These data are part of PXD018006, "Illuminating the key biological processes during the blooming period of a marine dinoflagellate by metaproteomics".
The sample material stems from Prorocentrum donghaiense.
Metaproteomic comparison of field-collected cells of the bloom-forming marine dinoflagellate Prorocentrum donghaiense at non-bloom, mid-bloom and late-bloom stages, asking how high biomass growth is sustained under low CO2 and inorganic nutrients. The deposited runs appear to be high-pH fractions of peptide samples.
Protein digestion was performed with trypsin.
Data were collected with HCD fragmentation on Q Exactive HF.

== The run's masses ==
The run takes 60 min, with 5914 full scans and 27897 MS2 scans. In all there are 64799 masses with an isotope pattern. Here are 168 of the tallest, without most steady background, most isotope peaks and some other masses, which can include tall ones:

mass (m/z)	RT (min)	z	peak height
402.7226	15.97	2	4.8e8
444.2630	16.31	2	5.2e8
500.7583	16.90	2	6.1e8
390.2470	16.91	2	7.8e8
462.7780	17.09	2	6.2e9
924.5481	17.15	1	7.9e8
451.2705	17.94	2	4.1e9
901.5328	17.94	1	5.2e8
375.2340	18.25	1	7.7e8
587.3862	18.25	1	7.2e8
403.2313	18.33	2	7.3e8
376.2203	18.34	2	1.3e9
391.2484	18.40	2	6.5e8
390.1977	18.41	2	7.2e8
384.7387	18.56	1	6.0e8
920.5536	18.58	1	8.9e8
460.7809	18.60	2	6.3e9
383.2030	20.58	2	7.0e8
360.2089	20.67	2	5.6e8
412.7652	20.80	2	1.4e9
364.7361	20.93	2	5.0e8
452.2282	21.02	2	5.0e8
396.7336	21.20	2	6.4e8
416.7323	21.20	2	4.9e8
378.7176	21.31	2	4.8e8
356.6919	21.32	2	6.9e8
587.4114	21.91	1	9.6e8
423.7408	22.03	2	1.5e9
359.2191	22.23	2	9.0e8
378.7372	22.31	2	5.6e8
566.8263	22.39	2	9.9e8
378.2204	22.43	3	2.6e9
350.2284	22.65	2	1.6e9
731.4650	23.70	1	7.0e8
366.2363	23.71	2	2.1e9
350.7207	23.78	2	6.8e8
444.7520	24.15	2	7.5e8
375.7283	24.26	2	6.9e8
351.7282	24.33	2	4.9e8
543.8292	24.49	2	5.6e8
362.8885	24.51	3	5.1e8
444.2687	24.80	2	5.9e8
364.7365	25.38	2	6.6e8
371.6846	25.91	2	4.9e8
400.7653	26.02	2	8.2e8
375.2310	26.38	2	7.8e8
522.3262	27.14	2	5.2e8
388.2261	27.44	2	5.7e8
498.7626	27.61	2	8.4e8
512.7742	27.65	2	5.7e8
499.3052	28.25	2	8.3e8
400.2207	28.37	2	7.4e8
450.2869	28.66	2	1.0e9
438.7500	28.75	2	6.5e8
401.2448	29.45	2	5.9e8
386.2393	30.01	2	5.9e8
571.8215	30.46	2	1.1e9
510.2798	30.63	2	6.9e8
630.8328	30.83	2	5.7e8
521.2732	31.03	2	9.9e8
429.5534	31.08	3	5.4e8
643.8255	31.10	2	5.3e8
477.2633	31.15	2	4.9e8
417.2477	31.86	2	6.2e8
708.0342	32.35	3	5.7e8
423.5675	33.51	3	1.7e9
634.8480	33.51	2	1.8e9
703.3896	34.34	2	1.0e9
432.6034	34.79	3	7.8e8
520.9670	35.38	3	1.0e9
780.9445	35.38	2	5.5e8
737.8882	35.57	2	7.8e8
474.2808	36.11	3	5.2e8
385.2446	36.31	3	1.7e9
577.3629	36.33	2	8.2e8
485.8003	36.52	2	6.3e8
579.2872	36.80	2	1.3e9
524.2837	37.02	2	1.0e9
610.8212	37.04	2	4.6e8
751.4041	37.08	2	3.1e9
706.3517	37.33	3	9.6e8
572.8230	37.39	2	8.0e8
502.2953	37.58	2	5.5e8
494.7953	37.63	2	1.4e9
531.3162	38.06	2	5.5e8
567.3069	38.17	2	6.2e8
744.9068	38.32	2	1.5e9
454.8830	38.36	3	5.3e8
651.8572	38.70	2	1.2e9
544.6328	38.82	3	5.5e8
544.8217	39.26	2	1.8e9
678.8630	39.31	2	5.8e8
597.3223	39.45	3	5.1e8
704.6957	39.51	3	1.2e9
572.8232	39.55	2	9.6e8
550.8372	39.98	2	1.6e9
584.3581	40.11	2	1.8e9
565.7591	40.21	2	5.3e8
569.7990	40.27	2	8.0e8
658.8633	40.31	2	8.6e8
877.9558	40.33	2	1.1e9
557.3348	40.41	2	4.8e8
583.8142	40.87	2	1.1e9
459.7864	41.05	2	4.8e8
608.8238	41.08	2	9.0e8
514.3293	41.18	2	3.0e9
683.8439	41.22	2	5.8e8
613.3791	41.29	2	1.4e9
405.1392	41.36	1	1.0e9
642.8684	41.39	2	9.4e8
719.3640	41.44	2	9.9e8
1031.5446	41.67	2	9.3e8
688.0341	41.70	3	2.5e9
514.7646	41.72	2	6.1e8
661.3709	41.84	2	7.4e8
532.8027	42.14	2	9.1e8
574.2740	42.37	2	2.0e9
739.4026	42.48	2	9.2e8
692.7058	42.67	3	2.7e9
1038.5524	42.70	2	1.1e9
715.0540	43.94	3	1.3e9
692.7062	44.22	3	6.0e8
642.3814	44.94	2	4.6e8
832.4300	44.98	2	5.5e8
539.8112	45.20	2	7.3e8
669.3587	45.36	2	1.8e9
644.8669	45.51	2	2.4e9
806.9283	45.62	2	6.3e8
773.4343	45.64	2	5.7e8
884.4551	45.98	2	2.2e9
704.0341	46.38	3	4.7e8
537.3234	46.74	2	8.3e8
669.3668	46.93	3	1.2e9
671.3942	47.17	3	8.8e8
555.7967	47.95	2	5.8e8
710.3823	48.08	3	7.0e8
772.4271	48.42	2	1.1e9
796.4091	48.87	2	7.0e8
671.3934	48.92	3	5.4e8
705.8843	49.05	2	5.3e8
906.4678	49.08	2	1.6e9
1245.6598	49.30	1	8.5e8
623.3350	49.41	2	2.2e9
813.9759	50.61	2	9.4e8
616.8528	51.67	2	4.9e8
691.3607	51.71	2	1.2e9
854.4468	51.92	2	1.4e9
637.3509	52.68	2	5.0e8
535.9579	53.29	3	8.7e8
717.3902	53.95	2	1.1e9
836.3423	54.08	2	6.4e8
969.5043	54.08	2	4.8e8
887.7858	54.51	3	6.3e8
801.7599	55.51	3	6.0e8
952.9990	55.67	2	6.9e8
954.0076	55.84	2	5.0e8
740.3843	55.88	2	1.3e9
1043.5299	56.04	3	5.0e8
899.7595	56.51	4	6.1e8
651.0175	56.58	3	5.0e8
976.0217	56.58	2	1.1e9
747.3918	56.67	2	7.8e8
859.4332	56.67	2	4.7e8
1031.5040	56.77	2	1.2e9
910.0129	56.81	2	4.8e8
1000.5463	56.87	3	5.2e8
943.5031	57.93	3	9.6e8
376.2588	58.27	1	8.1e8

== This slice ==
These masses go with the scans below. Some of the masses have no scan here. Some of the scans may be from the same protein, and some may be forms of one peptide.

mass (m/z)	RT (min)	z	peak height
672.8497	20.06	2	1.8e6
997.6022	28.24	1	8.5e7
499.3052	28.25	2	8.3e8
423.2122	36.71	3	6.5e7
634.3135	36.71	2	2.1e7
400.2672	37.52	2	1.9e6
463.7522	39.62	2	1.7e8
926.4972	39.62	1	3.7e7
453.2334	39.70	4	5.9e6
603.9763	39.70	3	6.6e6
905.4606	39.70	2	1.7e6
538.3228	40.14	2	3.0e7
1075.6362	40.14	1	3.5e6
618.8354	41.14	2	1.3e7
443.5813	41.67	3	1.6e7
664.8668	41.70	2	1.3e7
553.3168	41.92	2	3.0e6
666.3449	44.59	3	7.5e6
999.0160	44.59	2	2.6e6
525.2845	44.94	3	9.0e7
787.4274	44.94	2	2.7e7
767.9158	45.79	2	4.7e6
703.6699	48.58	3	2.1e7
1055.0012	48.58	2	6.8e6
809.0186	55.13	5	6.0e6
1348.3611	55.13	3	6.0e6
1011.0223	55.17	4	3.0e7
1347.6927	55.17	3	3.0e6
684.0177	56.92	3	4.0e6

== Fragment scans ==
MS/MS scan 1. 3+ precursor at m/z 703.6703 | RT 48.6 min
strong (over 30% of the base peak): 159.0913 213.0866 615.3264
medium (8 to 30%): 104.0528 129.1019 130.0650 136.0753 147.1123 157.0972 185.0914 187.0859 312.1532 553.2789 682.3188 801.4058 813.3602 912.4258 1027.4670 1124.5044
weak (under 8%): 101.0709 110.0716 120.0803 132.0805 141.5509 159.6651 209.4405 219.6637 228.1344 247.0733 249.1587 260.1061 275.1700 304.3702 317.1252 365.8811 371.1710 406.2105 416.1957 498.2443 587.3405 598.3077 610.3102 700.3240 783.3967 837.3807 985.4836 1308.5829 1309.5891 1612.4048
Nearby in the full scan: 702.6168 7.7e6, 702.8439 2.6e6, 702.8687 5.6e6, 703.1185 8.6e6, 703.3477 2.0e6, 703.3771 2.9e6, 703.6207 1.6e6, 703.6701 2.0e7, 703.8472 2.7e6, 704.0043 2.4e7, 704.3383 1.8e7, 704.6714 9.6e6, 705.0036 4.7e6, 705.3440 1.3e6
Annotated peaks: {"147.1123": "y1", "275.1700": "y3", "406.2105": "y4", "553.2789": "y5", "682.3188": "y6", "813.3602": "y7", "912.4258": "y8", "1124.5044": "y10", "1308.5829": "y12", "615.3264": "b6", "801.4058": "b7", "985.4836": "b9", "129.1019": "y1-H2O", "120.0803": "b3-H2O++", "371.1710": "b4-NH3", "498.2443": "b5-H2O", "783.3967": "b7-H2O", "157.0972": "internal PS-CO", "185.0914": "internal PS", "213.0866": "internal PD", "228.1344": "internal QV", "260.1061": "internal MQ", "312.1532": "internal PDV", "317.1252": "internal GMQ", "416.1957": "internal GMQV", "101.0709": "Imm-Q", "104.0528": "Imm-M", "159.0913": "Imm-W", "1309.5891": "y12 13C"}
Peptide: KAGMQVWPSPDVMEFMGAK - secure, 99%
Protein: DUF6815 domain-containing protein (PCOR1329_LOCUS55103, A0ABN9V6D5, Prorocentrum cordatum)

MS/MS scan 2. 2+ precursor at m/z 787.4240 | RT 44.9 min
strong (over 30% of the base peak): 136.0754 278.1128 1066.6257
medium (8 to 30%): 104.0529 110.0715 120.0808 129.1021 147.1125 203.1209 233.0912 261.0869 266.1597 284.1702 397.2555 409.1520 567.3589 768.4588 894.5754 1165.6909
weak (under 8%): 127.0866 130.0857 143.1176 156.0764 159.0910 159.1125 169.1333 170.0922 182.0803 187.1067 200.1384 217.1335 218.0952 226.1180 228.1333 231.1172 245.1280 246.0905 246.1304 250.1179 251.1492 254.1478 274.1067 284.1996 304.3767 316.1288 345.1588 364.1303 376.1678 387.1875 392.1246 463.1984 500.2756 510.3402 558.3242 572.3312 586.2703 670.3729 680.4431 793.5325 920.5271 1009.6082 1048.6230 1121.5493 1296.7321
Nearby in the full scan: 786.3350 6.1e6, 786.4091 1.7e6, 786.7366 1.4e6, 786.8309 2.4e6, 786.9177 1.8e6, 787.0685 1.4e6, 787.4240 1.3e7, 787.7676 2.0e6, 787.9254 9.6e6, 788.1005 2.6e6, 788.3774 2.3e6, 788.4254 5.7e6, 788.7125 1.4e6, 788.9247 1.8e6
Annotated peaks: {"147.1125": "y1", "284.1702": "y2", "397.2555": "y3", "510.3402": "y4", "567.3589": "y5", "680.4431": "y6", "793.5325": "y7", "894.5754": "y8", "1009.6082": "y9", "1066.6257": "y10", "1165.6909": "y11", "1296.7321": "y12", "278.1128": "b2", "409.1520": "b3", "129.1021": "y1-H2O", "130.0857": "y1-NH3", "266.1597": "y2-H2O", "1048.6230": "y10-H2O", "261.0869": "b2-NH3", "392.1246": "b3-NH3", "250.1179": "a2", "203.1209": "internal MV-CO", "218.0952": "internal NM-CO", "231.1172": "internal MV", "246.0905": "internal NM", "251.1492": "internal IH", "345.1588": "internal NMV", "387.1875": "internal GDTL", "104.0529": "Imm-M", "110.0715": "Imm-H", "136.0754": "Imm-Y"}
Peptide: YNMVGDTLIGIIHK - probable, 95%
Protein: DUF6815 domain-containing protein (PCOR1329_LOCUS55103, A0ABN9V6D5, Prorocentrum cordatum)

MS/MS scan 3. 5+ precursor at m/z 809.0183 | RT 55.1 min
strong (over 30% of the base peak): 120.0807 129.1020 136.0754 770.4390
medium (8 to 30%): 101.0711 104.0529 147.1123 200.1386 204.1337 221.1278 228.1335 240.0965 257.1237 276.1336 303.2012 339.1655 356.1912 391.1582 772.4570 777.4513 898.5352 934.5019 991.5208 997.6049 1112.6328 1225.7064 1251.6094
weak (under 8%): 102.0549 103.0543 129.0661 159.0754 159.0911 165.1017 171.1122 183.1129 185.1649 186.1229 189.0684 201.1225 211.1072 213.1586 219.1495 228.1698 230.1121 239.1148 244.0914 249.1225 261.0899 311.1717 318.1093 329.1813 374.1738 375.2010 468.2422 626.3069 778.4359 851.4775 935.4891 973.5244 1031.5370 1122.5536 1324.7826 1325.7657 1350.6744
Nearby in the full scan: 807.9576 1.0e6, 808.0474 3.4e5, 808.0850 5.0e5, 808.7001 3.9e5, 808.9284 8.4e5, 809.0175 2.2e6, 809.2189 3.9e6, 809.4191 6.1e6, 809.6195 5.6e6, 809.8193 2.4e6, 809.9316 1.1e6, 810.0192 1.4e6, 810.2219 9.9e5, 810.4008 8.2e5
Annotated peaks: {"147.1123": "y1", "204.1337": "y2", "303.2012": "y3", "770.4390": "y7", "898.5352": "y8", "997.6049": "y9", "1112.6328": "y10", "1225.7064": "y11", "1324.7826": "y12", "777.4513": "y15++", "973.5244": "y19++", "171.1122": "b2", "934.5019": "b8", "991.5208": "b9", "1122.5536": "b10", "1251.6094": "b11", "626.3069": "b11++", "1350.6744": "b12", "129.1020": "y1-H2O", "186.1229": "y2-H2O", "159.0754": "internal SA", "185.1649": "internal VL-CO", "189.0684": "internal GM", "200.1386": "internal VQ-CO", "213.1586": "internal VL", "221.1278": "internal TF-CO", "228.1335": "internal VQ", "228.1698": "internal VK", "230.1121": "internal SAA", "244.0914": "internal QD", "249.1225": "internal TF", "257.1237": "internal QQ", "261.0899": "internal ME", "276.1336": "internal FQ", "318.1093": "internal GME", "329.1813": "internal SAAV", "356.1912": "internal VQQ", "375.2010": "internal QVF", "391.1582": "internal FQD", "468.2422": "internal PEQL", "101.0711": "Imm-Q", "102.0549": "Imm-E", "104.0529": "Imm-M", "120.0807": "Imm-F", "136.0754": "Imm-Y"}
Peptide: LGVKPFEYGMEVQQVFQDGSTFSAAVLDVKPEQLVGK - probable, 90%
Protein: Large ribosomal subunit protein uL10-like insertion domain-containing protein (PCOR1329_LOCUS15987, A0ABN9R534, Prorocentrum cordatum)

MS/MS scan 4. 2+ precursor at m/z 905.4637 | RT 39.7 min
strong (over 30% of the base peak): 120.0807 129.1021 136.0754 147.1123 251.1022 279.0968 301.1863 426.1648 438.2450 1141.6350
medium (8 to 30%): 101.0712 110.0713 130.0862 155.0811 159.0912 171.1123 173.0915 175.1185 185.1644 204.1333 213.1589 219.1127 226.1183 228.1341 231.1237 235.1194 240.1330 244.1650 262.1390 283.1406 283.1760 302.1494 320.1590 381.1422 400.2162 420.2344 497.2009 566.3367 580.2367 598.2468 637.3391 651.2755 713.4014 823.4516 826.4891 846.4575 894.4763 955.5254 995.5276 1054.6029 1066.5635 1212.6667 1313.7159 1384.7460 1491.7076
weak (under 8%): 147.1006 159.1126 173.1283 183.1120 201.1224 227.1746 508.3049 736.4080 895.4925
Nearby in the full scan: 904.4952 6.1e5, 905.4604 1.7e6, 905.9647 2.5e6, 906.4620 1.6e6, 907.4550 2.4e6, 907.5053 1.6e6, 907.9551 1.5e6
Annotated peaks: {"147.1123": "y1", "204.1333": "y2", "301.1863": "y3", "438.2450": "y4", "566.3367": "y5", "713.4014": "y6", "826.4891": "y7", "955.5254": "y8", "1054.6029": "y9", "1141.6350": "y10", "1212.6667": "y11", "1313.7159": "y12", "1384.7460": "y13", "279.0968": "b2", "426.1648": "b3", "497.2009": "b4", "598.2468": "b5", "129.1021": "y1-H2O", "130.0862": "y1-NH3", "283.1760": "y3-H2O", "420.2344": "y4-H2O", "580.2367": "b5-H2O", "651.2755": "b6-H2O", "1491.7076": "b13-H2O", "251.1022": "a2", "155.0811": "internal PG", "173.0915": "internal AT", "219.1127": "internal FA", "235.1194": "internal HP", "302.1494": "internal FAT-H2O", "320.1590": "internal FAT", "110.0713": "Imm-H", "120.0807": "Imm-F", "136.0754": "Imm-Y"}
Peptide: DYFATASVELFKHPGK - secure, 99%
Protein: Uncharacterized protein (PCOR1329_LOCUS77469, A0ABN9XPG7, Prorocentrum cordatum)

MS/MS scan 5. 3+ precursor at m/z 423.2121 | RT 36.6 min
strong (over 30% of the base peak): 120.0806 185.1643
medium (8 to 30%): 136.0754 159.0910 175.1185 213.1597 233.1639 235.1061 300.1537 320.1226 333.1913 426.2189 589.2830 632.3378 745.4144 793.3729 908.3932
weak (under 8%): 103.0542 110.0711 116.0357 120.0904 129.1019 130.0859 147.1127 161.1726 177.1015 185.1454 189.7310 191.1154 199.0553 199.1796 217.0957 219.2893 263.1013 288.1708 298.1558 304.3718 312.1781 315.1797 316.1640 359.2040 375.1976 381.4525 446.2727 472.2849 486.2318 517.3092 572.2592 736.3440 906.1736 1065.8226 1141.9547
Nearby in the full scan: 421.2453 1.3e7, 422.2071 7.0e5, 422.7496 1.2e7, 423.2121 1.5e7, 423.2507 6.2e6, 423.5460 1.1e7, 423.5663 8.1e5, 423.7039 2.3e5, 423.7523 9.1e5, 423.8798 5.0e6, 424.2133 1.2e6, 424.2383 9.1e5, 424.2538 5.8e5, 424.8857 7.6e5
Annotated peaks: {"175.1185": "y1", "312.1781": "y2", "426.2189": "y3", "589.2830": "y4", "736.3440": "y5", "793.3729": "y6", "908.3932": "y7", "213.1597": "b2", "572.2592": "y4-NH3", "185.1643": "a2", "235.1061": "internal FD-CO", "263.1013": "internal FD", "320.1226": "internal FDG", "110.0711": "Imm-H", "120.0806": "Imm-F", "136.0754": "Imm-Y"}
Peptide: VLFDGFYNHR - secure, 99%
Protein: PPM-type phosphatase domain-containing protein (PCOR1329_LOCUS6785, A0ABN9Q3P3, Prorocentrum cordatum)

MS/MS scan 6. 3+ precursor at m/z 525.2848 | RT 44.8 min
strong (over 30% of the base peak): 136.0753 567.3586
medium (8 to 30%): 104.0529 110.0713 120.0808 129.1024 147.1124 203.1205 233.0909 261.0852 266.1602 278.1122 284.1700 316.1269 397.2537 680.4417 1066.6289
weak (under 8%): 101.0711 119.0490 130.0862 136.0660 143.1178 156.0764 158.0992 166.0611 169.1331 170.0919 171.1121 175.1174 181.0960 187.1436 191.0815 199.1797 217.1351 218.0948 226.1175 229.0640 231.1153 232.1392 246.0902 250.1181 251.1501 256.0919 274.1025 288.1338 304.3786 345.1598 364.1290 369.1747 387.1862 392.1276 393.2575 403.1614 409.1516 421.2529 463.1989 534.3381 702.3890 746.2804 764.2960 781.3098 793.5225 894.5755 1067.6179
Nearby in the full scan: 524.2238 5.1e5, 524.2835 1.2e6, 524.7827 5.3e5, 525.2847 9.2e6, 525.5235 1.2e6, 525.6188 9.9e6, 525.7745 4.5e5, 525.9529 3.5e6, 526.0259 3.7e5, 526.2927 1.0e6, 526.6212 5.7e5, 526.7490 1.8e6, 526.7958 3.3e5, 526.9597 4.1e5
The same neutral mass as scan 2, in a different charge state and at about the same time. The peaks in common include that scan's y1, y2, y3, y5, y6, y7, y8 and y10.
Annotated peaks: {"147.1124": "y1", "284.1700": "y2", "397.2537": "y3", "567.3586": "y5", "680.4417": "y6", "793.5225": "y7", "894.5755": "y8", "1066.6289": "y10", "278.1122": "b2", "409.1516": "b3", "781.3098": "b7", "129.1024": "y1-H2O", "130.0862": "y1-NH3", "266.1602": "y2-H2O", "261.0852": "b2-NH3", "392.1276": "b3-NH3", "250.1181": "a2", "143.1178": "internal IG-CO", "171.1121": "internal IG", "203.1205": "internal MV-CO", "218.0948": "internal NM-CO", "231.1153": "internal MV", "246.0902": "internal NM", "251.1501": "internal IH", "256.0919": "internal GDT-H2O", "274.1025": "internal GDT", "288.1338": "internal MVG", "345.1598": "internal NMV", "387.1862": "internal GDTL", "403.1614": "internal MVGD", "421.2529": "internal GIIH", "104.0529": "Imm-M", "110.0713": "Imm-H", "136.0753": "Imm-Y"}
Peptide: YNMVGDTLIGIIHK - probable, 95%
Protein: DUF6815 domain-containing protein (PCOR1329_LOCUS55103, A0ABN9V6D5, Prorocentrum cordatum)

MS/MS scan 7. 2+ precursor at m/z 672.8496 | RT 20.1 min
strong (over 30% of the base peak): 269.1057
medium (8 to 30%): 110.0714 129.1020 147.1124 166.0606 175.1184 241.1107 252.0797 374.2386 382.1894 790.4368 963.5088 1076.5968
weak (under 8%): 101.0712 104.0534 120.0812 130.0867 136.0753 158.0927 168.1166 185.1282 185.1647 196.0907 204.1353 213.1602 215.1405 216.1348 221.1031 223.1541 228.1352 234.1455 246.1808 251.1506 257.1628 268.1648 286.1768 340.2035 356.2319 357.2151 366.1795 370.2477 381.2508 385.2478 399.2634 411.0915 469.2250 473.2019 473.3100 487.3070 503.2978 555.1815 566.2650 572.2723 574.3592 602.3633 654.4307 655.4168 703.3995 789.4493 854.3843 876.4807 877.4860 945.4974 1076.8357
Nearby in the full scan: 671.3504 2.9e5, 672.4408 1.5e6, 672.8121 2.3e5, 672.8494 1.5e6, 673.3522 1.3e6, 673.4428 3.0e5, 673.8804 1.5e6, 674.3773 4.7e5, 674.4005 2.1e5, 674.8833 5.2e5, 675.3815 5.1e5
Annotated peaks: {"147.1124": "y1", "246.1808": "y2", "374.2386": "y3", "473.3100": "y4", "574.3592": "y5", "789.4493": "y8", "876.4807": "y9", "963.5088": "y10", "1076.5968": "y11", "269.1057": "b2", "382.1894": "b3", "469.2250": "b4", "129.1020": "y1-H2O", "130.0867": "y1-NH3", "356.2319": "y3-H2O", "357.2151": "y3-NH3", "945.4974": "y10-H2O", "854.3843": "b9-H2O", "241.1107": "a2", "223.1541": "internal HI-CO", "228.1352": "internal VQ", "251.1506": "internal HI", "101.0712": "Imm-Q", "104.0534": "Imm-M", "110.0714": "Imm-H", "877.4860": "y9 13C"}
Peptide: MHISSGSATVQVK - secure, 99%
Protein: Uncharacterized protein (PCOR1329_LOCUS80949, A0ABN9Y2A2, Prorocentrum cordatum)

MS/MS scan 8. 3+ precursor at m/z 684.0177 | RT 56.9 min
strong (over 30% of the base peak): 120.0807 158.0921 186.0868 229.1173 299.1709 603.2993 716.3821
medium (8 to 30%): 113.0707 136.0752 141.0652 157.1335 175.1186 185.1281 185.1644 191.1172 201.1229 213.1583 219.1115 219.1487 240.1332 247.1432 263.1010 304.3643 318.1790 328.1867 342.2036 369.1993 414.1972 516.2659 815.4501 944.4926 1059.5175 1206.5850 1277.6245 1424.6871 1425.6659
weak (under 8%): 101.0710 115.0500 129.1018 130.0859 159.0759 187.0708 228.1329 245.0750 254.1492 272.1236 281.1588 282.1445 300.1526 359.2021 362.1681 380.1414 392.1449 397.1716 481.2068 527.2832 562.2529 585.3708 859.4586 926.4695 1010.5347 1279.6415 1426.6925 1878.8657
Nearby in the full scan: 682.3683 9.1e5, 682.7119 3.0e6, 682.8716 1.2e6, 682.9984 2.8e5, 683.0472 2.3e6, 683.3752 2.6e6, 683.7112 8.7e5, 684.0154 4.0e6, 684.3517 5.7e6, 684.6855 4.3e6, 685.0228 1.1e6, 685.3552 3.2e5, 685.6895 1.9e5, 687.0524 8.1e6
Annotated peaks: {"175.1186": "y1", "369.1993": "y3", "516.2659": "y4", "603.2993": "y5", "716.3821": "y6", "815.4501": "y7", "944.4926": "y8", "1059.5175": "y9", "1206.5850": "y10", "1277.6245": "y11", "1424.6871": "y12", "186.0868": "b2", "299.1709": "b3", "414.1972": "b4", "527.2832": "b5", "281.1588": "b3-H2O", "282.1445": "b3-NH3", "397.1716": "b4-NH3", "158.0921": "a2", "157.1335": "internal AL-CO", "185.1281": "internal AL", "185.1644": "internal IV-CO", "191.1172": "internal FA-CO", "201.1229": "internal IS", "213.1583": "internal IV", "219.1115": "internal FA", "219.1487": "internal VF-CO", "229.1173": "internal LD", "245.0750": "internal DE", "247.1432": "internal VF", "263.1010": "internal FD", "300.1526": "internal ALD", "318.1790": "internal VFA", "328.1867": "internal DIV", "342.2036": "internal LDI", "392.1449": "internal FDE", "481.2068": "internal FAFD", "120.0807": "Imm-F"}
Peptide: NALDIVFAFDEVISFGHR - secure, 99%
Protein: Coatomer subunit delta (PCOR1329_LOCUS25487, A0ABN9S0V0, Prorocentrum cordatum)

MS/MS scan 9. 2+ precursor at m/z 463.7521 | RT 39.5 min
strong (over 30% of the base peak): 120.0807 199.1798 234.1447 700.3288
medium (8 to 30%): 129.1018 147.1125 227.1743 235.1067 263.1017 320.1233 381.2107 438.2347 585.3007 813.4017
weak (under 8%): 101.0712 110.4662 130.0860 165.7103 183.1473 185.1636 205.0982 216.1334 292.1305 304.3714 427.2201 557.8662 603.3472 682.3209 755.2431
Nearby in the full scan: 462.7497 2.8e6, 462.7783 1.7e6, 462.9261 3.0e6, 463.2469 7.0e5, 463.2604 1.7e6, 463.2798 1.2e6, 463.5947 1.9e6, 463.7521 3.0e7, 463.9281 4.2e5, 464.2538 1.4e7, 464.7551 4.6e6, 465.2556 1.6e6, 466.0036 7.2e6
Annotated peaks: {"147.1125": "y1", "234.1447": "y2", "381.2107": "y3", "438.2347": "y4", "585.3007": "y5", "700.3288": "y6", "813.4017": "y7", "227.1743": "b2", "129.1018": "y1-H2O", "130.0860": "y1-NH3", "216.1334": "y2-H2O", "682.3209": "y6-H2O", "199.1798": "a2", "205.0982": "internal FG", "235.1067": "internal FS", "263.1017": "internal DF", "292.1305": "internal GFS", "320.1233": "internal DFG", "120.0807": "Imm-F"}
Peptide: LIDFGFSK - secure, 99%
Protein: Calmodulin (PCOR1329_LOCUS19480, A0ABN9RC50, Prorocentrum cordatum)

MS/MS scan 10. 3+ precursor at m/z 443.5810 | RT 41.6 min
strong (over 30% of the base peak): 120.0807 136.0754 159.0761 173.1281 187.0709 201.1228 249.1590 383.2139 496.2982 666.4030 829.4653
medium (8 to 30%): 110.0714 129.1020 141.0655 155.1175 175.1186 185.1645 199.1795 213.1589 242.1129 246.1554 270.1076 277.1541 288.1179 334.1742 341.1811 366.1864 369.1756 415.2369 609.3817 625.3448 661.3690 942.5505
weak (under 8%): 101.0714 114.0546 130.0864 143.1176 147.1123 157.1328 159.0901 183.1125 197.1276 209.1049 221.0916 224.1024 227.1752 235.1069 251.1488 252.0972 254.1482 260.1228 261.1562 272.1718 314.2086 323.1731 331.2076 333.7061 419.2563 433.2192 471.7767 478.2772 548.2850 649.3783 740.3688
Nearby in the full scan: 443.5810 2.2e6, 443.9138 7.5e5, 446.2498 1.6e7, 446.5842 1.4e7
Annotated peaks: {"175.1186": "y1", "246.1554": "y2", "383.2139": "y3", "496.2982": "y4", "609.3817": "y5", "666.4030": "y6", "333.7061": "y6++", "829.4653": "y7", "415.2369": "y7++", "942.5505": "y8", "471.7767": "y8++", "187.0709": "b2", "288.1179": "b3", "366.1864": "y3-NH3", "649.3783": "y6-NH3", "270.1076": "b3-H2O", "369.1756": "b4-H2O", "159.0761": "a2", "260.1228": "a3", "173.1281": "internal TV-CO", "183.1125": "internal TV-H2O", "185.1645": "internal VL-CO", "199.1795": "internal LI-CO", "201.1228": "internal TV", "209.1049": "internal HA", "213.1589": "internal VL", "221.0916": "internal YG", "227.1752": "internal LI", "249.1590": "internal LY-CO", "251.1488": "internal IH", "277.1541": "internal LY", "314.2086": "internal TVL", "334.1742": "internal LYG", "110.0714": "Imm-H", "136.0754": "Imm-Y"}
Peptide: DATVLYGLIHAR - secure, 99%
Protein: Casein kinase II subunit beta (PCOR1329_LOCUS13496, A0ABN9QUC9, Prorocentrum cordatum)

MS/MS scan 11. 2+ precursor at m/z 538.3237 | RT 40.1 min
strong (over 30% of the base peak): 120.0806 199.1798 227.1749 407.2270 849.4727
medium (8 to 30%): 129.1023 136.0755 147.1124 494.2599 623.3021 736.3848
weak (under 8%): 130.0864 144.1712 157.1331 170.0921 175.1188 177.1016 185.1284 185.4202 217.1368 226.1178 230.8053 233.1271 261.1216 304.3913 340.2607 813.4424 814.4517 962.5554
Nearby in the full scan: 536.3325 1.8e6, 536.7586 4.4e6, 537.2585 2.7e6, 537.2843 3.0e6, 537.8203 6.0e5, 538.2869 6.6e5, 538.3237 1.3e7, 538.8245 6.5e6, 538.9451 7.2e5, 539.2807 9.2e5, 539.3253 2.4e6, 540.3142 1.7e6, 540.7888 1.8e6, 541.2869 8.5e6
Annotated peaks: {"147.1124": "y1", "407.2270": "y3", "494.2599": "y4", "623.3021": "y5", "736.3848": "y6", "849.4727": "y7", "962.5554": "y8", "227.1749": "b2", "340.2607": "b3", "129.1023": "y1-H2O", "130.0864": "y1-NH3", "199.1798": "a2", "233.1271": "internal PY-CO", "261.1216": "internal PY", "136.0755": "Imm-Y"}
Peptide: LLLLESPYK - secure, 99%
Protein: isoleucine--tRNA ligase (PCOR1329_LOCUS63951, A0ABN9W8I5, Prorocentrum cordatum)

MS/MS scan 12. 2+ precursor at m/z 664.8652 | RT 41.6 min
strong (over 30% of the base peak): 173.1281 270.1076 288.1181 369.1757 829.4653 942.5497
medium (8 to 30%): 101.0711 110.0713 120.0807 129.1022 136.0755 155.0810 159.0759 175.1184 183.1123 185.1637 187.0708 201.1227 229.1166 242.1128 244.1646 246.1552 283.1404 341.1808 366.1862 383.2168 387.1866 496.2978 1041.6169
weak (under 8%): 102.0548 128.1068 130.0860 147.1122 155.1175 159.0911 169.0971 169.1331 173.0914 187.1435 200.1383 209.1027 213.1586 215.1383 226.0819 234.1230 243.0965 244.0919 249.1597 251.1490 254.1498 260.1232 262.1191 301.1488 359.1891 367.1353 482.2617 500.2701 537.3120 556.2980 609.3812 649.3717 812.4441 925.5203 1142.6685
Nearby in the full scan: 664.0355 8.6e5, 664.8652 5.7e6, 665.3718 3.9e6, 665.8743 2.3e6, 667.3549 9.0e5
The same neutral mass as scan 10, at another charge and at about the same time. Shared peaks include that scan's b3, y1, y2, y3, y4, y5, y7 and y8.
Annotated peaks: {"175.1184": "y1", "246.1552": "y2", "383.2168": "y3", "496.2978": "y4", "609.3812": "y5", "829.4653": "y7", "942.5497": "y8", "1041.6169": "y9", "1142.6685": "y10", "187.0708": "b2", "288.1181": "b3", "387.1866": "b4", "500.2701": "b5", "366.1862": "y3-NH3", "649.3717": "y6-NH3", "812.4441": "y7-NH3", "925.5203": "y8-NH3", "270.1076": "b3-H2O", "369.1757": "b4-H2O", "482.2617": "b5-H2O", "159.0759": "a2", "260.1232": "a3", "359.1891": "a4", "155.0810": "internal AT-H2O", "173.0914": "internal AT", "173.1281": "internal TV-CO", "183.1123": "internal TV-H2O", "185.1637": "internal VL-CO", "201.1227": "internal TV", "209.1027": "internal HA", "213.1586": "internal VL", "251.1490": "internal IH", "110.0713": "Imm-H", "136.0755": "Imm-Y"}
Peptide: DATVLYGLIHAR - probable, 90%
Protein: Casein kinase II subunit beta (PCOR1329_LOCUS13496, A0ABN9QUC9, Prorocentrum cordatum)

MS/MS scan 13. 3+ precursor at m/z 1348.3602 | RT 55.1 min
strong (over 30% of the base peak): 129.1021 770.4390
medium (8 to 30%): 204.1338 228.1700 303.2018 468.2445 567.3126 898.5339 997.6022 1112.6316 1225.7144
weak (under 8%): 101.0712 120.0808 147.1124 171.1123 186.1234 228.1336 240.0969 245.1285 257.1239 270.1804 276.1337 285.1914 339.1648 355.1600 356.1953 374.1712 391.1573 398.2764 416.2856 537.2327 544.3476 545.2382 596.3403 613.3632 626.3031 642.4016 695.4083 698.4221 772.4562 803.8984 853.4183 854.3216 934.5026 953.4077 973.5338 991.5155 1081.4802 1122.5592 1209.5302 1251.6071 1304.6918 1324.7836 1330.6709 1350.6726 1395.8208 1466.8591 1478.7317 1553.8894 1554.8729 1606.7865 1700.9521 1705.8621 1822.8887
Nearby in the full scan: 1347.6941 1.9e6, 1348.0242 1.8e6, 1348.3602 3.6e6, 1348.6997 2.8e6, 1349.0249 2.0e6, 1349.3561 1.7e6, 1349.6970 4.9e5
Annotated peaks: {"147.1124": "y1", "204.1338": "y2", "303.2018": "y3", "416.2856": "y4", "544.3476": "y5", "770.4390": "y7", "898.5339": "y8", "997.6022": "y9", "1112.6316": "y10", "1225.7144": "y11", "613.3632": "y11++", "1324.7836": "y12", "1395.8208": "y13", "1466.8591": "y14", "1553.8894": "y15", "1700.9521": "y16", "973.5338": "y19++", "171.1123": "b2", "270.1804": "b3", "398.2764": "b4", "642.4016": "b6", "934.5026": "b8", "991.5155": "b9", "1122.5592": "b10", "1251.6071": "b11", "626.3031": "b11++", "1350.6726": "b12", "1478.7317": "b13", "1606.7865": "b14", "803.8984": "b14++", "1705.8621": "b15", "129.1021": "y1-H2O", "186.1234": "y2-H2O", "285.1914": "y3-H2O", "228.1336": "internal VQ", "228.1700": "internal VK", "245.1285": "internal PF", "257.1239": "internal QQ", "276.1337": "internal FQ", "355.1600": "internal PEQ", "374.1712": "internal PFE", "391.1573": "internal FQD", "468.2445": "internal PEQL", "537.2327": "internal PFEY", "567.3126": "internal PEQLV", "101.0712": "Imm-Q", "120.0808": "Imm-F"}
Peptide: LGVKPFEYGMEVQQVFQDGSTFSAAVLDVKPEQLVGK via the M+2 peak - favoured, 75%; LGVKPFEYGMEVQQVFQ(deam)DGSTFSAAVLDVKPEQLVGK via the M+1 peak - outside chance, 25%
The 1 Da shift has two readings: isotope or deamidation.
Protein: Large ribosomal subunit protein uL10-like insertion domain-containing protein (PCOR1329_LOCUS15987, A0ABN9R534, Prorocentrum cordatum)

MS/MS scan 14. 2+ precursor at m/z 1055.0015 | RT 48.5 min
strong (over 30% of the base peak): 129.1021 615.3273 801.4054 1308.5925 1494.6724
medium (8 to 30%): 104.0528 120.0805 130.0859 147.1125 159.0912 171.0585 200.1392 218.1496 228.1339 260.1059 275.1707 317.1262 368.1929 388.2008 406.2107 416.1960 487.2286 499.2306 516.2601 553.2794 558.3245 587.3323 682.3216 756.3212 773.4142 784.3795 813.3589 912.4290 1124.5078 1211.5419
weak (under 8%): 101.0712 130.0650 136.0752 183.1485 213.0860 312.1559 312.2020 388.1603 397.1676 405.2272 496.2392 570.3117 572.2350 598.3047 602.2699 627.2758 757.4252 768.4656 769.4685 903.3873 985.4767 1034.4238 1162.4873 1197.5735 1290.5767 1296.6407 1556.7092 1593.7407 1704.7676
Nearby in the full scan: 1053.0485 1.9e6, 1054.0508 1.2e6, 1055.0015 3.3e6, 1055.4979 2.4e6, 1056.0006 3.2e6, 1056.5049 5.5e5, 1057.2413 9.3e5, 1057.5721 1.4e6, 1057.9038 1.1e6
Same neutral mass as scan 1, at another charge and at about the same time. Shared peaks include that scan's y3, y4, y5, y6, y7, y8, y10 and y12.
Annotated peaks: {"147.1125": "y1", "218.1496": "y2", "275.1707": "y3", "406.2107": "y4", "553.2794": "y5", "682.3216": "y6", "813.3589": "y7", "912.4290": "y8", "1124.5078": "y10", "1211.5419": "y11", "1308.5925": "y12", "1494.6724": "y13", "1593.7407": "y14", "200.1392": "b2", "388.2008": "b4", "516.2601": "b5", "615.3273": "b6", "801.4054": "b7", "1197.5735": "b11", "1296.6407": "b12", "1556.7092": "b14", "129.1021": "y1-H2O", "130.0859": "y1-NH3", "1290.5767": "y12-H2O", "1704.7676": "y15-NH3", "499.2306": "b5-NH3", "598.3047": "b6-NH3", "784.3795": "b7-NH3", "587.3323": "a6", "773.4142": "a7", "213.0860": "internal PD", "228.1339": "internal QV", "260.1059": "internal MQ", "312.1559": "internal PDV", "317.1262": "internal GMQ", "397.1676": "internal PSPD", "416.1960": "internal GMQV", "496.2392": "internal PSPDV", "572.2350": "internal PDVME", "627.2758": "internal PSPDVM", "101.0712": "Imm-Q", "104.0528": "Imm-M", "120.0805": "Imm-F", "159.0912": "Imm-W"}
Peptide: KAGMQVWPSPDVMEFMGAK - secure, 99%
Protein: DUF6815 domain-containing protein (PCOR1329_LOCUS55103, A0ABN9V6D5, Prorocentrum cordatum)

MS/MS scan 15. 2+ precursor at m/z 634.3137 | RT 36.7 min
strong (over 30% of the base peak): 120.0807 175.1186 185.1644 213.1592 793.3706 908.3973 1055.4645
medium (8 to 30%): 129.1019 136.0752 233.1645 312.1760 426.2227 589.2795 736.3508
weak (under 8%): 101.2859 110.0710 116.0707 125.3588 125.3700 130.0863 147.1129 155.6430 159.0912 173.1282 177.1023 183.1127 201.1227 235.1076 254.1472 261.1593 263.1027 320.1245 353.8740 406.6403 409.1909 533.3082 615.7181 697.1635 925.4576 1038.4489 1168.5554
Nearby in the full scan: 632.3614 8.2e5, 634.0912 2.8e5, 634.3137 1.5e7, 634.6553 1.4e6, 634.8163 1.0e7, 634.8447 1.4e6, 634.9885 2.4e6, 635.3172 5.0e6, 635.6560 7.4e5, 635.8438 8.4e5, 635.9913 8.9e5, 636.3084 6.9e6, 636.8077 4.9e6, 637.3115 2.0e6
The same neutral mass as scan 5, in a different charge state and at about the same time. Recurring here: scan 5's b2, y1, y2, y3, y4, y5, y6 and y7.
Annotated peaks: {"175.1186": "y1", "312.1760": "y2", "426.2227": "y3", "589.2795": "y4", "736.3508": "y5", "793.3706": "y6", "908.3973": "y7", "1055.4645": "y8", "1168.5554": "y9", "213.1592": "b2", "409.1909": "y3-NH3", "1038.4489": "y8-NH3", "185.1644": "a2", "233.1645": "internal LF-CO", "235.1076": "internal FD-CO", "261.1593": "internal LF", "263.1027": "internal FD", "320.1245": "internal FDG", "110.0710": "Imm-H", "120.0807": "Imm-F", "136.0752": "Imm-Y"}
Peptide: VLFDGFYNHR - secure, 99%
Protein: PPM-type phosphatase domain-containing protein (PCOR1329_LOCUS6785, A0ABN9Q3P3, Prorocentrum cordatum)

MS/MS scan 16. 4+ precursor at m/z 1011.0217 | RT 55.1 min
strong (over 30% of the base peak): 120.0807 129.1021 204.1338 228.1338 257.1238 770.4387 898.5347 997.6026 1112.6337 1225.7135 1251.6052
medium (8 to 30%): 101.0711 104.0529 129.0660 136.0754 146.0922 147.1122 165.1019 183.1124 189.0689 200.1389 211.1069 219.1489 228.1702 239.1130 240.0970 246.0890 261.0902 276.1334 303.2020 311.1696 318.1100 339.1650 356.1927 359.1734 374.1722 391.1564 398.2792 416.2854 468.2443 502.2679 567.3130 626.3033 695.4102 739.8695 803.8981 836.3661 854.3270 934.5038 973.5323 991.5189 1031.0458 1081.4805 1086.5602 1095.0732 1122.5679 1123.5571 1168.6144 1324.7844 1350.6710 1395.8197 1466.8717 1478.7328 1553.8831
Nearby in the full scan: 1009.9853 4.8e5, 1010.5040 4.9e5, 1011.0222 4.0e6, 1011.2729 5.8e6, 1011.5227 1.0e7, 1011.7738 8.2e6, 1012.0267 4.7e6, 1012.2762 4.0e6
Same neutral mass as scan 3, in a different charge state and at about the same time. The peaks in common include scan 3's y3, y7, y8, y9, y10, y11, y12 and y19++.
Annotated peaks: {"147.1122": "y1", "204.1338": "y2", "303.2020": "y3", "416.2854": "y4", "770.4387": "y7", "898.5347": "y8", "997.6026": "y9", "1112.6337": "y10", "1225.7135": "y11", "1324.7844": "y12", "1395.8197": "y13", "1553.8831": "y15", "973.5323": "y19++", "1031.0458": "y20++", "1095.0732": "y21++", "1168.6144": "y22++", "398.2792": "b4", "934.5038": "b8", "991.5189": "b9", "1122.5679": "b10", "1251.6052": "b11", "626.3033": "b11++", "1350.6710": "b12", "1478.7328": "b13", "739.8695": "b13++", "803.8981": "b14++", "1123.5571": "b31+++", "129.1021": "y1-H2O", "1086.5602": "y21-NH3++", "189.0689": "internal GM", "200.1389": "internal VQ-CO", "228.1338": "internal VQ", "228.1702": "internal VK", "257.1238": "internal QQ", "261.0902": "internal ME", "276.1334": "internal FQ", "318.1100": "internal GME", "356.1927": "internal VQQ", "374.1722": "internal PFE", "468.2443": "internal PEQL", "502.2679": "internal KPFE", "567.3130": "internal PEQLV", "101.0711": "Imm-Q", "104.0529": "Imm-M", "120.0807": "Imm-F", "136.0754": "Imm-Y"}
Peptide: LGVKPFEYGMEVQQVFQDGSTFSAAVLDVKPEQLVGK - secure, 99%
Protein: Large ribosomal subunit protein uL10-like insertion domain-containing protein (PCOR1329_LOCUS15987, A0ABN9R534, Prorocentrum cordatum)

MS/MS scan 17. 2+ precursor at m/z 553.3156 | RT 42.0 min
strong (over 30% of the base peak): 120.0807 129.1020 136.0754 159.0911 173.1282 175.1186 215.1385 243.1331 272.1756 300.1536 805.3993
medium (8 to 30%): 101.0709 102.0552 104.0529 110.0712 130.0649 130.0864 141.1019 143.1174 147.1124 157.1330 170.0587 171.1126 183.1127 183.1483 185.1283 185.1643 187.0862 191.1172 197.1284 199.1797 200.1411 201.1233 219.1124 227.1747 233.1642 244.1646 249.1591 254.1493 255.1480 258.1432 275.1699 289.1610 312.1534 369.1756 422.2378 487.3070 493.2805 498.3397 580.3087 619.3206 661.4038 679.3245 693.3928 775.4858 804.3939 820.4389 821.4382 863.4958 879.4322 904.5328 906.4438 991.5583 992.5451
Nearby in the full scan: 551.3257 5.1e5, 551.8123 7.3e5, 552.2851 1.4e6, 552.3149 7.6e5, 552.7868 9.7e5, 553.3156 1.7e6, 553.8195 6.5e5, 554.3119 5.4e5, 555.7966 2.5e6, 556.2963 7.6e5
Annotated peaks: {"147.1124": "y1", "275.1699": "y2", "422.2378": "y3", "493.2805": "y4", "580.3087": "y5", "693.3928": "y6", "863.4958": "y8", "992.5451": "y9", "243.1331": "b2", "300.1536": "b3", "129.1020": "y1-H2O", "130.0864": "y1-NH3", "258.1432": "y2-NH3", "215.1385": "a2", "101.0709": "Imm-Q", "102.0552": "Imm-E", "120.0807": "Imm-F"}
Peptide: IEGLISAFQK - secure, 99%
Protein: Coatomer subunit delta (PCOR1329_LOCUS25487, A0ABN9S0V0, Prorocentrum cordatum)

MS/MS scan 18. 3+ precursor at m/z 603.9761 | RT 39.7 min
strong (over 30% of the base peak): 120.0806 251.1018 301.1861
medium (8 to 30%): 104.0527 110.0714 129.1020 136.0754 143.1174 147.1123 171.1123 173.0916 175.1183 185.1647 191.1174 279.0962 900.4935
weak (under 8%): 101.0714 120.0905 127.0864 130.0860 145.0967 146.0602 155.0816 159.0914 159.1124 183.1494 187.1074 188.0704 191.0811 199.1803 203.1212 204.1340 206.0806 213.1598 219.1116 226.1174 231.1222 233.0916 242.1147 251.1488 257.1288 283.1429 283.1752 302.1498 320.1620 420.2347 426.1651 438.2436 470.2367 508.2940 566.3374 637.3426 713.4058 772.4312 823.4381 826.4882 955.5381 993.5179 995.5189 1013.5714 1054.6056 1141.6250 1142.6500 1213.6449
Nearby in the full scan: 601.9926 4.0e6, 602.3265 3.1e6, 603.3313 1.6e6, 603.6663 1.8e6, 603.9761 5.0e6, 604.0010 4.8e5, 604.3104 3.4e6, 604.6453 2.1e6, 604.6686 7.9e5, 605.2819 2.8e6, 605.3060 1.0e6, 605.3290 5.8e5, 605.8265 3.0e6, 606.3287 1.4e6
Same neutral mass as scan 4, in a different charge state and at about the same time. The peaks in common include scan 4's y3, y4, y5, y6, y7, y8, y9 and y10.
Annotated peaks: {"147.1123": "y1", "204.1340": "y2", "301.1861": "y3", "438.2436": "y4", "566.3374": "y5", "713.4058": "y6", "826.4882": "y7", "955.5381": "y8", "1054.6056": "y9", "1141.6250": "y10", "279.0962": "b2", "426.1651": "b3", "129.1020": "y1-H2O", "130.0860": "y1-NH3", "187.1074": "y2-NH3", "283.1752": "y3-H2O", "420.2347": "y4-H2O", "251.1018": "a2", "127.0864": "internal PG-CO", "145.0967": "internal AT-CO", "155.0816": "internal PG", "173.0916": "internal AT", "191.1174": "internal FA-CO", "219.1116": "internal FA", "302.1498": "internal FAT-H2O", "320.1620": "internal FAT", "110.0714": "Imm-H", "120.0806": "Imm-F", "136.0754": "Imm-Y"}
Peptide: DYFATASVELFKHPGK - secure, 99%
Protein: Uncharacterized protein (PCOR1329_LOCUS77469, A0ABN9XPG7, Prorocentrum cordatum)

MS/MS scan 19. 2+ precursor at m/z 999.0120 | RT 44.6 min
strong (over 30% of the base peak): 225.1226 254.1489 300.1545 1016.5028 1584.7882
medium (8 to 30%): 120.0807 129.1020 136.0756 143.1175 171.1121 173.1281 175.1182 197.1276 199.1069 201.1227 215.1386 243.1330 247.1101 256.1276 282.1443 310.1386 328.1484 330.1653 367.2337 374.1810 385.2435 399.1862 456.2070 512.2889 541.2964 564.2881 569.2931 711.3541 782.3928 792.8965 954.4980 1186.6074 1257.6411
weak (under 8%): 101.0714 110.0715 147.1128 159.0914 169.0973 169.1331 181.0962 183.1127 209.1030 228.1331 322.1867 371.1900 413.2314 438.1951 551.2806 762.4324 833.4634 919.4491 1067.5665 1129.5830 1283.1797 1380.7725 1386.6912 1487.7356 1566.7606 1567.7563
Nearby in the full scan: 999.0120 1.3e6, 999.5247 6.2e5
Annotated peaks: {"175.1182": "y1", "322.1867": "y2", "564.2881": "y5", "711.3541": "y6", "782.3928": "y7", "919.4491": "y8", "1016.5028": "y9", "1129.5830": "y10", "1186.6074": "y11", "1257.6411": "y12", "1386.6912": "y13", "1487.7356": "y14", "1584.7882": "y15", "792.8965": "y15++", "243.1330": "b2", "300.1545": "b3", "1567.7563": "y15-NH3", "225.1226": "b2-H2O", "282.1443": "b3-H2O", "215.1386": "a2", "143.1175": "internal IG-CO", "171.1121": "internal IG", "181.0962": "internal PT-H2O", "199.1069": "internal PT", "209.1030": "internal HA", "310.1386": "internal PTE-H2O", "328.1484": "internal PTE", "371.1900": "internal EAGL", "399.1862": "internal PTEA", "456.2070": "internal PTEAG", "569.2931": "internal PTEAGL", "110.0715": "Imm-H", "120.0807": "Imm-F"}
Peptide: EIGIPTEAGLPHAFGNAFR - secure, 99%
Protein: Large ribosomal subunit protein uL10-like insertion domain-containing protein (PCOR1329_LOCUS15987, A0ABN9R534, Prorocentrum cordatum)

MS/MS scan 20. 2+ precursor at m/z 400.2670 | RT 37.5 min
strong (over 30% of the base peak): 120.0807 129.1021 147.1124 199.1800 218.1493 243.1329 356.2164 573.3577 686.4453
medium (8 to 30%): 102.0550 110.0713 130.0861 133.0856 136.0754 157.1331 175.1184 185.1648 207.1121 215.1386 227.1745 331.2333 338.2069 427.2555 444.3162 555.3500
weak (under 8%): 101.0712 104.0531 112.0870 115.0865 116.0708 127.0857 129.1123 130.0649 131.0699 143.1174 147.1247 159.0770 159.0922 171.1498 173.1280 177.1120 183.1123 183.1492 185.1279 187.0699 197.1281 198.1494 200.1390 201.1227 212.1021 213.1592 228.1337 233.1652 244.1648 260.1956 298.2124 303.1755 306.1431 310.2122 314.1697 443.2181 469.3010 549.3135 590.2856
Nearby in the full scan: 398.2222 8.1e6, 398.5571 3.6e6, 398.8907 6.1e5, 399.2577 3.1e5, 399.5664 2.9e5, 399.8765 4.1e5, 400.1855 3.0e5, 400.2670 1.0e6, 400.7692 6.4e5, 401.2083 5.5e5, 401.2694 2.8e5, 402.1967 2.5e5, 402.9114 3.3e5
Annotated peaks: {"147.1124": "y1", "260.1956": "y2", "331.2333": "y3", "444.3162": "y4", "573.3577": "y5", "686.4453": "y6", "227.1745": "b2", "356.2164": "b3", "469.3010": "b4", "129.1021": "y1-H2O", "130.0861": "y1-NH3", "555.3500": "y5-H2O", "338.2069": "b3-H2O", "199.1800": "a2", "157.1331": "internal IA-CO", "185.1279": "internal IA", "215.1386": "internal LE-CO", "243.1329": "internal LE", "298.2124": "internal IAI", "314.1697": "internal EIA", "427.2555": "internal LEIA", "102.0550": "Imm-E"}
Peptide: LLEIAIK - uncertain, 50%; LLELALK - uncertain, 50%
The sequence fits with Ile and with Leu.
Protein: Uncharacterized protein (PCOR1329_LOCUS29557, A0ABN9SHG9, Prorocentrum cordatum)

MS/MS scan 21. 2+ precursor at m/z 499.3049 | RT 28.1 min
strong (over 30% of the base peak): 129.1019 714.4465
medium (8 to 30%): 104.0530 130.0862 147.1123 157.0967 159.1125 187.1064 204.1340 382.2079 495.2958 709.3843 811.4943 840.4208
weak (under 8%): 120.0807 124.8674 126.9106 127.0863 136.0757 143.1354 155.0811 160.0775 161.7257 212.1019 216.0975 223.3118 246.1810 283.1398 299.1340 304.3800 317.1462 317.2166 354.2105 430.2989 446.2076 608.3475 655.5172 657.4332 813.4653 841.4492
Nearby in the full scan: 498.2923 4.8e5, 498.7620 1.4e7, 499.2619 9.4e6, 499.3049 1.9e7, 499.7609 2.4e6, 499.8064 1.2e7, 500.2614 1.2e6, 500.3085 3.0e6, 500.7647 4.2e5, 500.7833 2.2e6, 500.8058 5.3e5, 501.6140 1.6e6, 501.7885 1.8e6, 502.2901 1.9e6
Annotated peaks: {"147.1123": "y1", "204.1340": "y2", "317.2166": "y3", "430.2989": "y4", "657.4332": "y7", "714.4465": "y8", "811.4943": "y9", "187.1064": "b2", "129.1019": "y1-H2O", "130.0862": "y1-NH3", "159.1125": "a2", "212.1019": "internal PGG", "283.1398": "internal PGGA", "299.1340": "internal SPGG", "382.2079": "internal PGGAV"}
Peptide: VSPGGAVLLGK - probable, 95%
Protein: Large ribosomal subunit protein uL10-like insertion domain-containing protein (PCOR1329_LOCUS15987, A0ABN9R534, Prorocentrum cordatum)

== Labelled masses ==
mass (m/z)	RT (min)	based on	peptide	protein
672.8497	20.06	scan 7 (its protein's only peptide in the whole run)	MHISSGSATVQVK	Uncharacterized protein (A0ABN9Y2A2) (rests on one peptide)
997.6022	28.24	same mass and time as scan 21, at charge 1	VSPGGAVLLGK	Large ribosomal subunit protein uL10-like insertion domain-containing protein (A0ABN9R534)
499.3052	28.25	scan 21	VSPGGAVLLGK	Large ribosomal subunit protein uL10-like insertion domain-containing protein (A0ABN9R534)
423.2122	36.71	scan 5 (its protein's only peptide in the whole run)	VLFDGFYNHR	PPM-type phosphatase domain-containing protein (A0ABN9Q3P3) (rests on one peptide)
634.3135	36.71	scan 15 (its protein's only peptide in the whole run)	VLFDGFYNHR	PPM-type phosphatase domain-containing protein (A0ABN9Q3P3) (rests on one peptide)
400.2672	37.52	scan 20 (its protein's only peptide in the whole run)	LLEIAIK (I or L uncertain)	Uncharacterized protein (A0ABN9SHG9) (rests on one peptide)
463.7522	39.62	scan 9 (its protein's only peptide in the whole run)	LIDFGFSK	Calmodulin (A0ABN9RC50) (rests on one peptide)
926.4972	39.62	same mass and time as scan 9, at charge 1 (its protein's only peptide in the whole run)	LIDFGFSK	Calmodulin (A0ABN9RC50) (rests on one peptide)
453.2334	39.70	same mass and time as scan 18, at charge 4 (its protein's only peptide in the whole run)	DYFATASVELFKHPGK	Uncharacterized protein (A0ABN9XPG7) (rests on one peptide)
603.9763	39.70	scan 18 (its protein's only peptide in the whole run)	DYFATASVELFKHPGK	Uncharacterized protein (A0ABN9XPG7) (rests on one peptide)
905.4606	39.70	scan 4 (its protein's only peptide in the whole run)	DYFATASVELFKHPGK	Uncharacterized protein (A0ABN9XPG7) (rests on one peptide)
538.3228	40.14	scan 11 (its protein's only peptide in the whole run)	LLLLESPYK	isoleucine--tRNA ligase (A0ABN9W8I5) (rests on one peptide)
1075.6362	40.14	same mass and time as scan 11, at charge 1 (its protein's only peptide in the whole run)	LLLLESPYK	isoleucine--tRNA ligase (A0ABN9W8I5) (rests on one peptide)
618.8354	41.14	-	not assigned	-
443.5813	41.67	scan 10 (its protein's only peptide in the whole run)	DATVLYGLIHAR	Casein kinase II subunit beta (A0ABN9QUC9) (rests on one peptide)
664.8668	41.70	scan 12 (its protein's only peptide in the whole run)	DATVLYGLIHAR	Casein kinase II subunit beta (A0ABN9QUC9) (rests on one peptide)
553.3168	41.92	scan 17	IEGLISAFQK	Coatomer subunit delta (A0ABN9S0V0)
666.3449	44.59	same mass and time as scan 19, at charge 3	EIGIPTEAGLPHAFGNAFR	Large ribosomal subunit protein uL10-like insertion domain-containing protein (A0ABN9R534)
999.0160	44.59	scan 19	EIGIPTEAGLPHAFGNAFR	Large ribosomal subunit protein uL10-like insertion domain-containing protein (A0ABN9R534)
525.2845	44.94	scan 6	YNMVGDTLIGIIHK	DUF6815 domain-containing protein (A0ABN9V6D5)
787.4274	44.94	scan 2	YNMVGDTLIGIIHK	DUF6815 domain-containing protein (A0ABN9V6D5)
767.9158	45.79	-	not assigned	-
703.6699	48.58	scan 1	KAGMQVWPSPDVMEFMGAK	DUF6815 domain-containing protein (A0ABN9V6D5)
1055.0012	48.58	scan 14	KAGMQVWPSPDVMEFMGAK	DUF6815 domain-containing protein (A0ABN9V6D5)
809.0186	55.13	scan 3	LGVKPFEYGMEVQQVFQDGSTFSAAVLDVKPEQLVGK	Large ribosomal subunit protein uL10-like insertion domain-containing protein (A0ABN9R534)
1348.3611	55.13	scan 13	LGVKPFEYGMEVQQVFQDGSTFSAAVLDVKPEQLVGK via the M+2 peak (uncertain)	Large ribosomal subunit protein uL10-like insertion domain-containing protein (A0ABN9R534)
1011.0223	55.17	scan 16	LGVKPFEYGMEVQQVFQDGSTFSAAVLDVKPEQLVGK	Large ribosomal subunit protein uL10-like insertion domain-containing protein (A0ABN9R534)
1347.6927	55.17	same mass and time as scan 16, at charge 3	LGVKPFEYGMEVQQVFQDGSTFSAAVLDVKPEQLVGK	Large ribosomal subunit protein uL10-like insertion domain-containing protein (A0ABN9R534)
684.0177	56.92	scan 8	NALDIVFAFDEVISFGHR	Coatomer subunit delta (A0ABN9S0V0)

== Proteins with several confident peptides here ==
- Scans 1, 2, 6 and 14: 2 peptides of DUF6815 domain-containing protein (PCOR1329_LOCUS55103, A0ABN9V6D5, Prorocentrum cordatum). These scans cover residues 240-258 and 871-884 of its 1064 residues.
- Scans 3, 13, 16, 19 and 21: 3 peptides of Large ribosomal subunit protein uL10-like insertion domain-containing protein (PCOR1329_LOCUS15987, A0ABN9R534, Prorocentrum cordatum). These scans cover residues 204-251 and 265-283 of its 355 residues.
- Scans 8 and 17: 2 peptides of Coatomer subunit delta (PCOR1329_LOCUS25487, A0ABN9S0V0, Prorocentrum cordatum). These scans cover residues 28-37 and 105-122 of its 525 residues.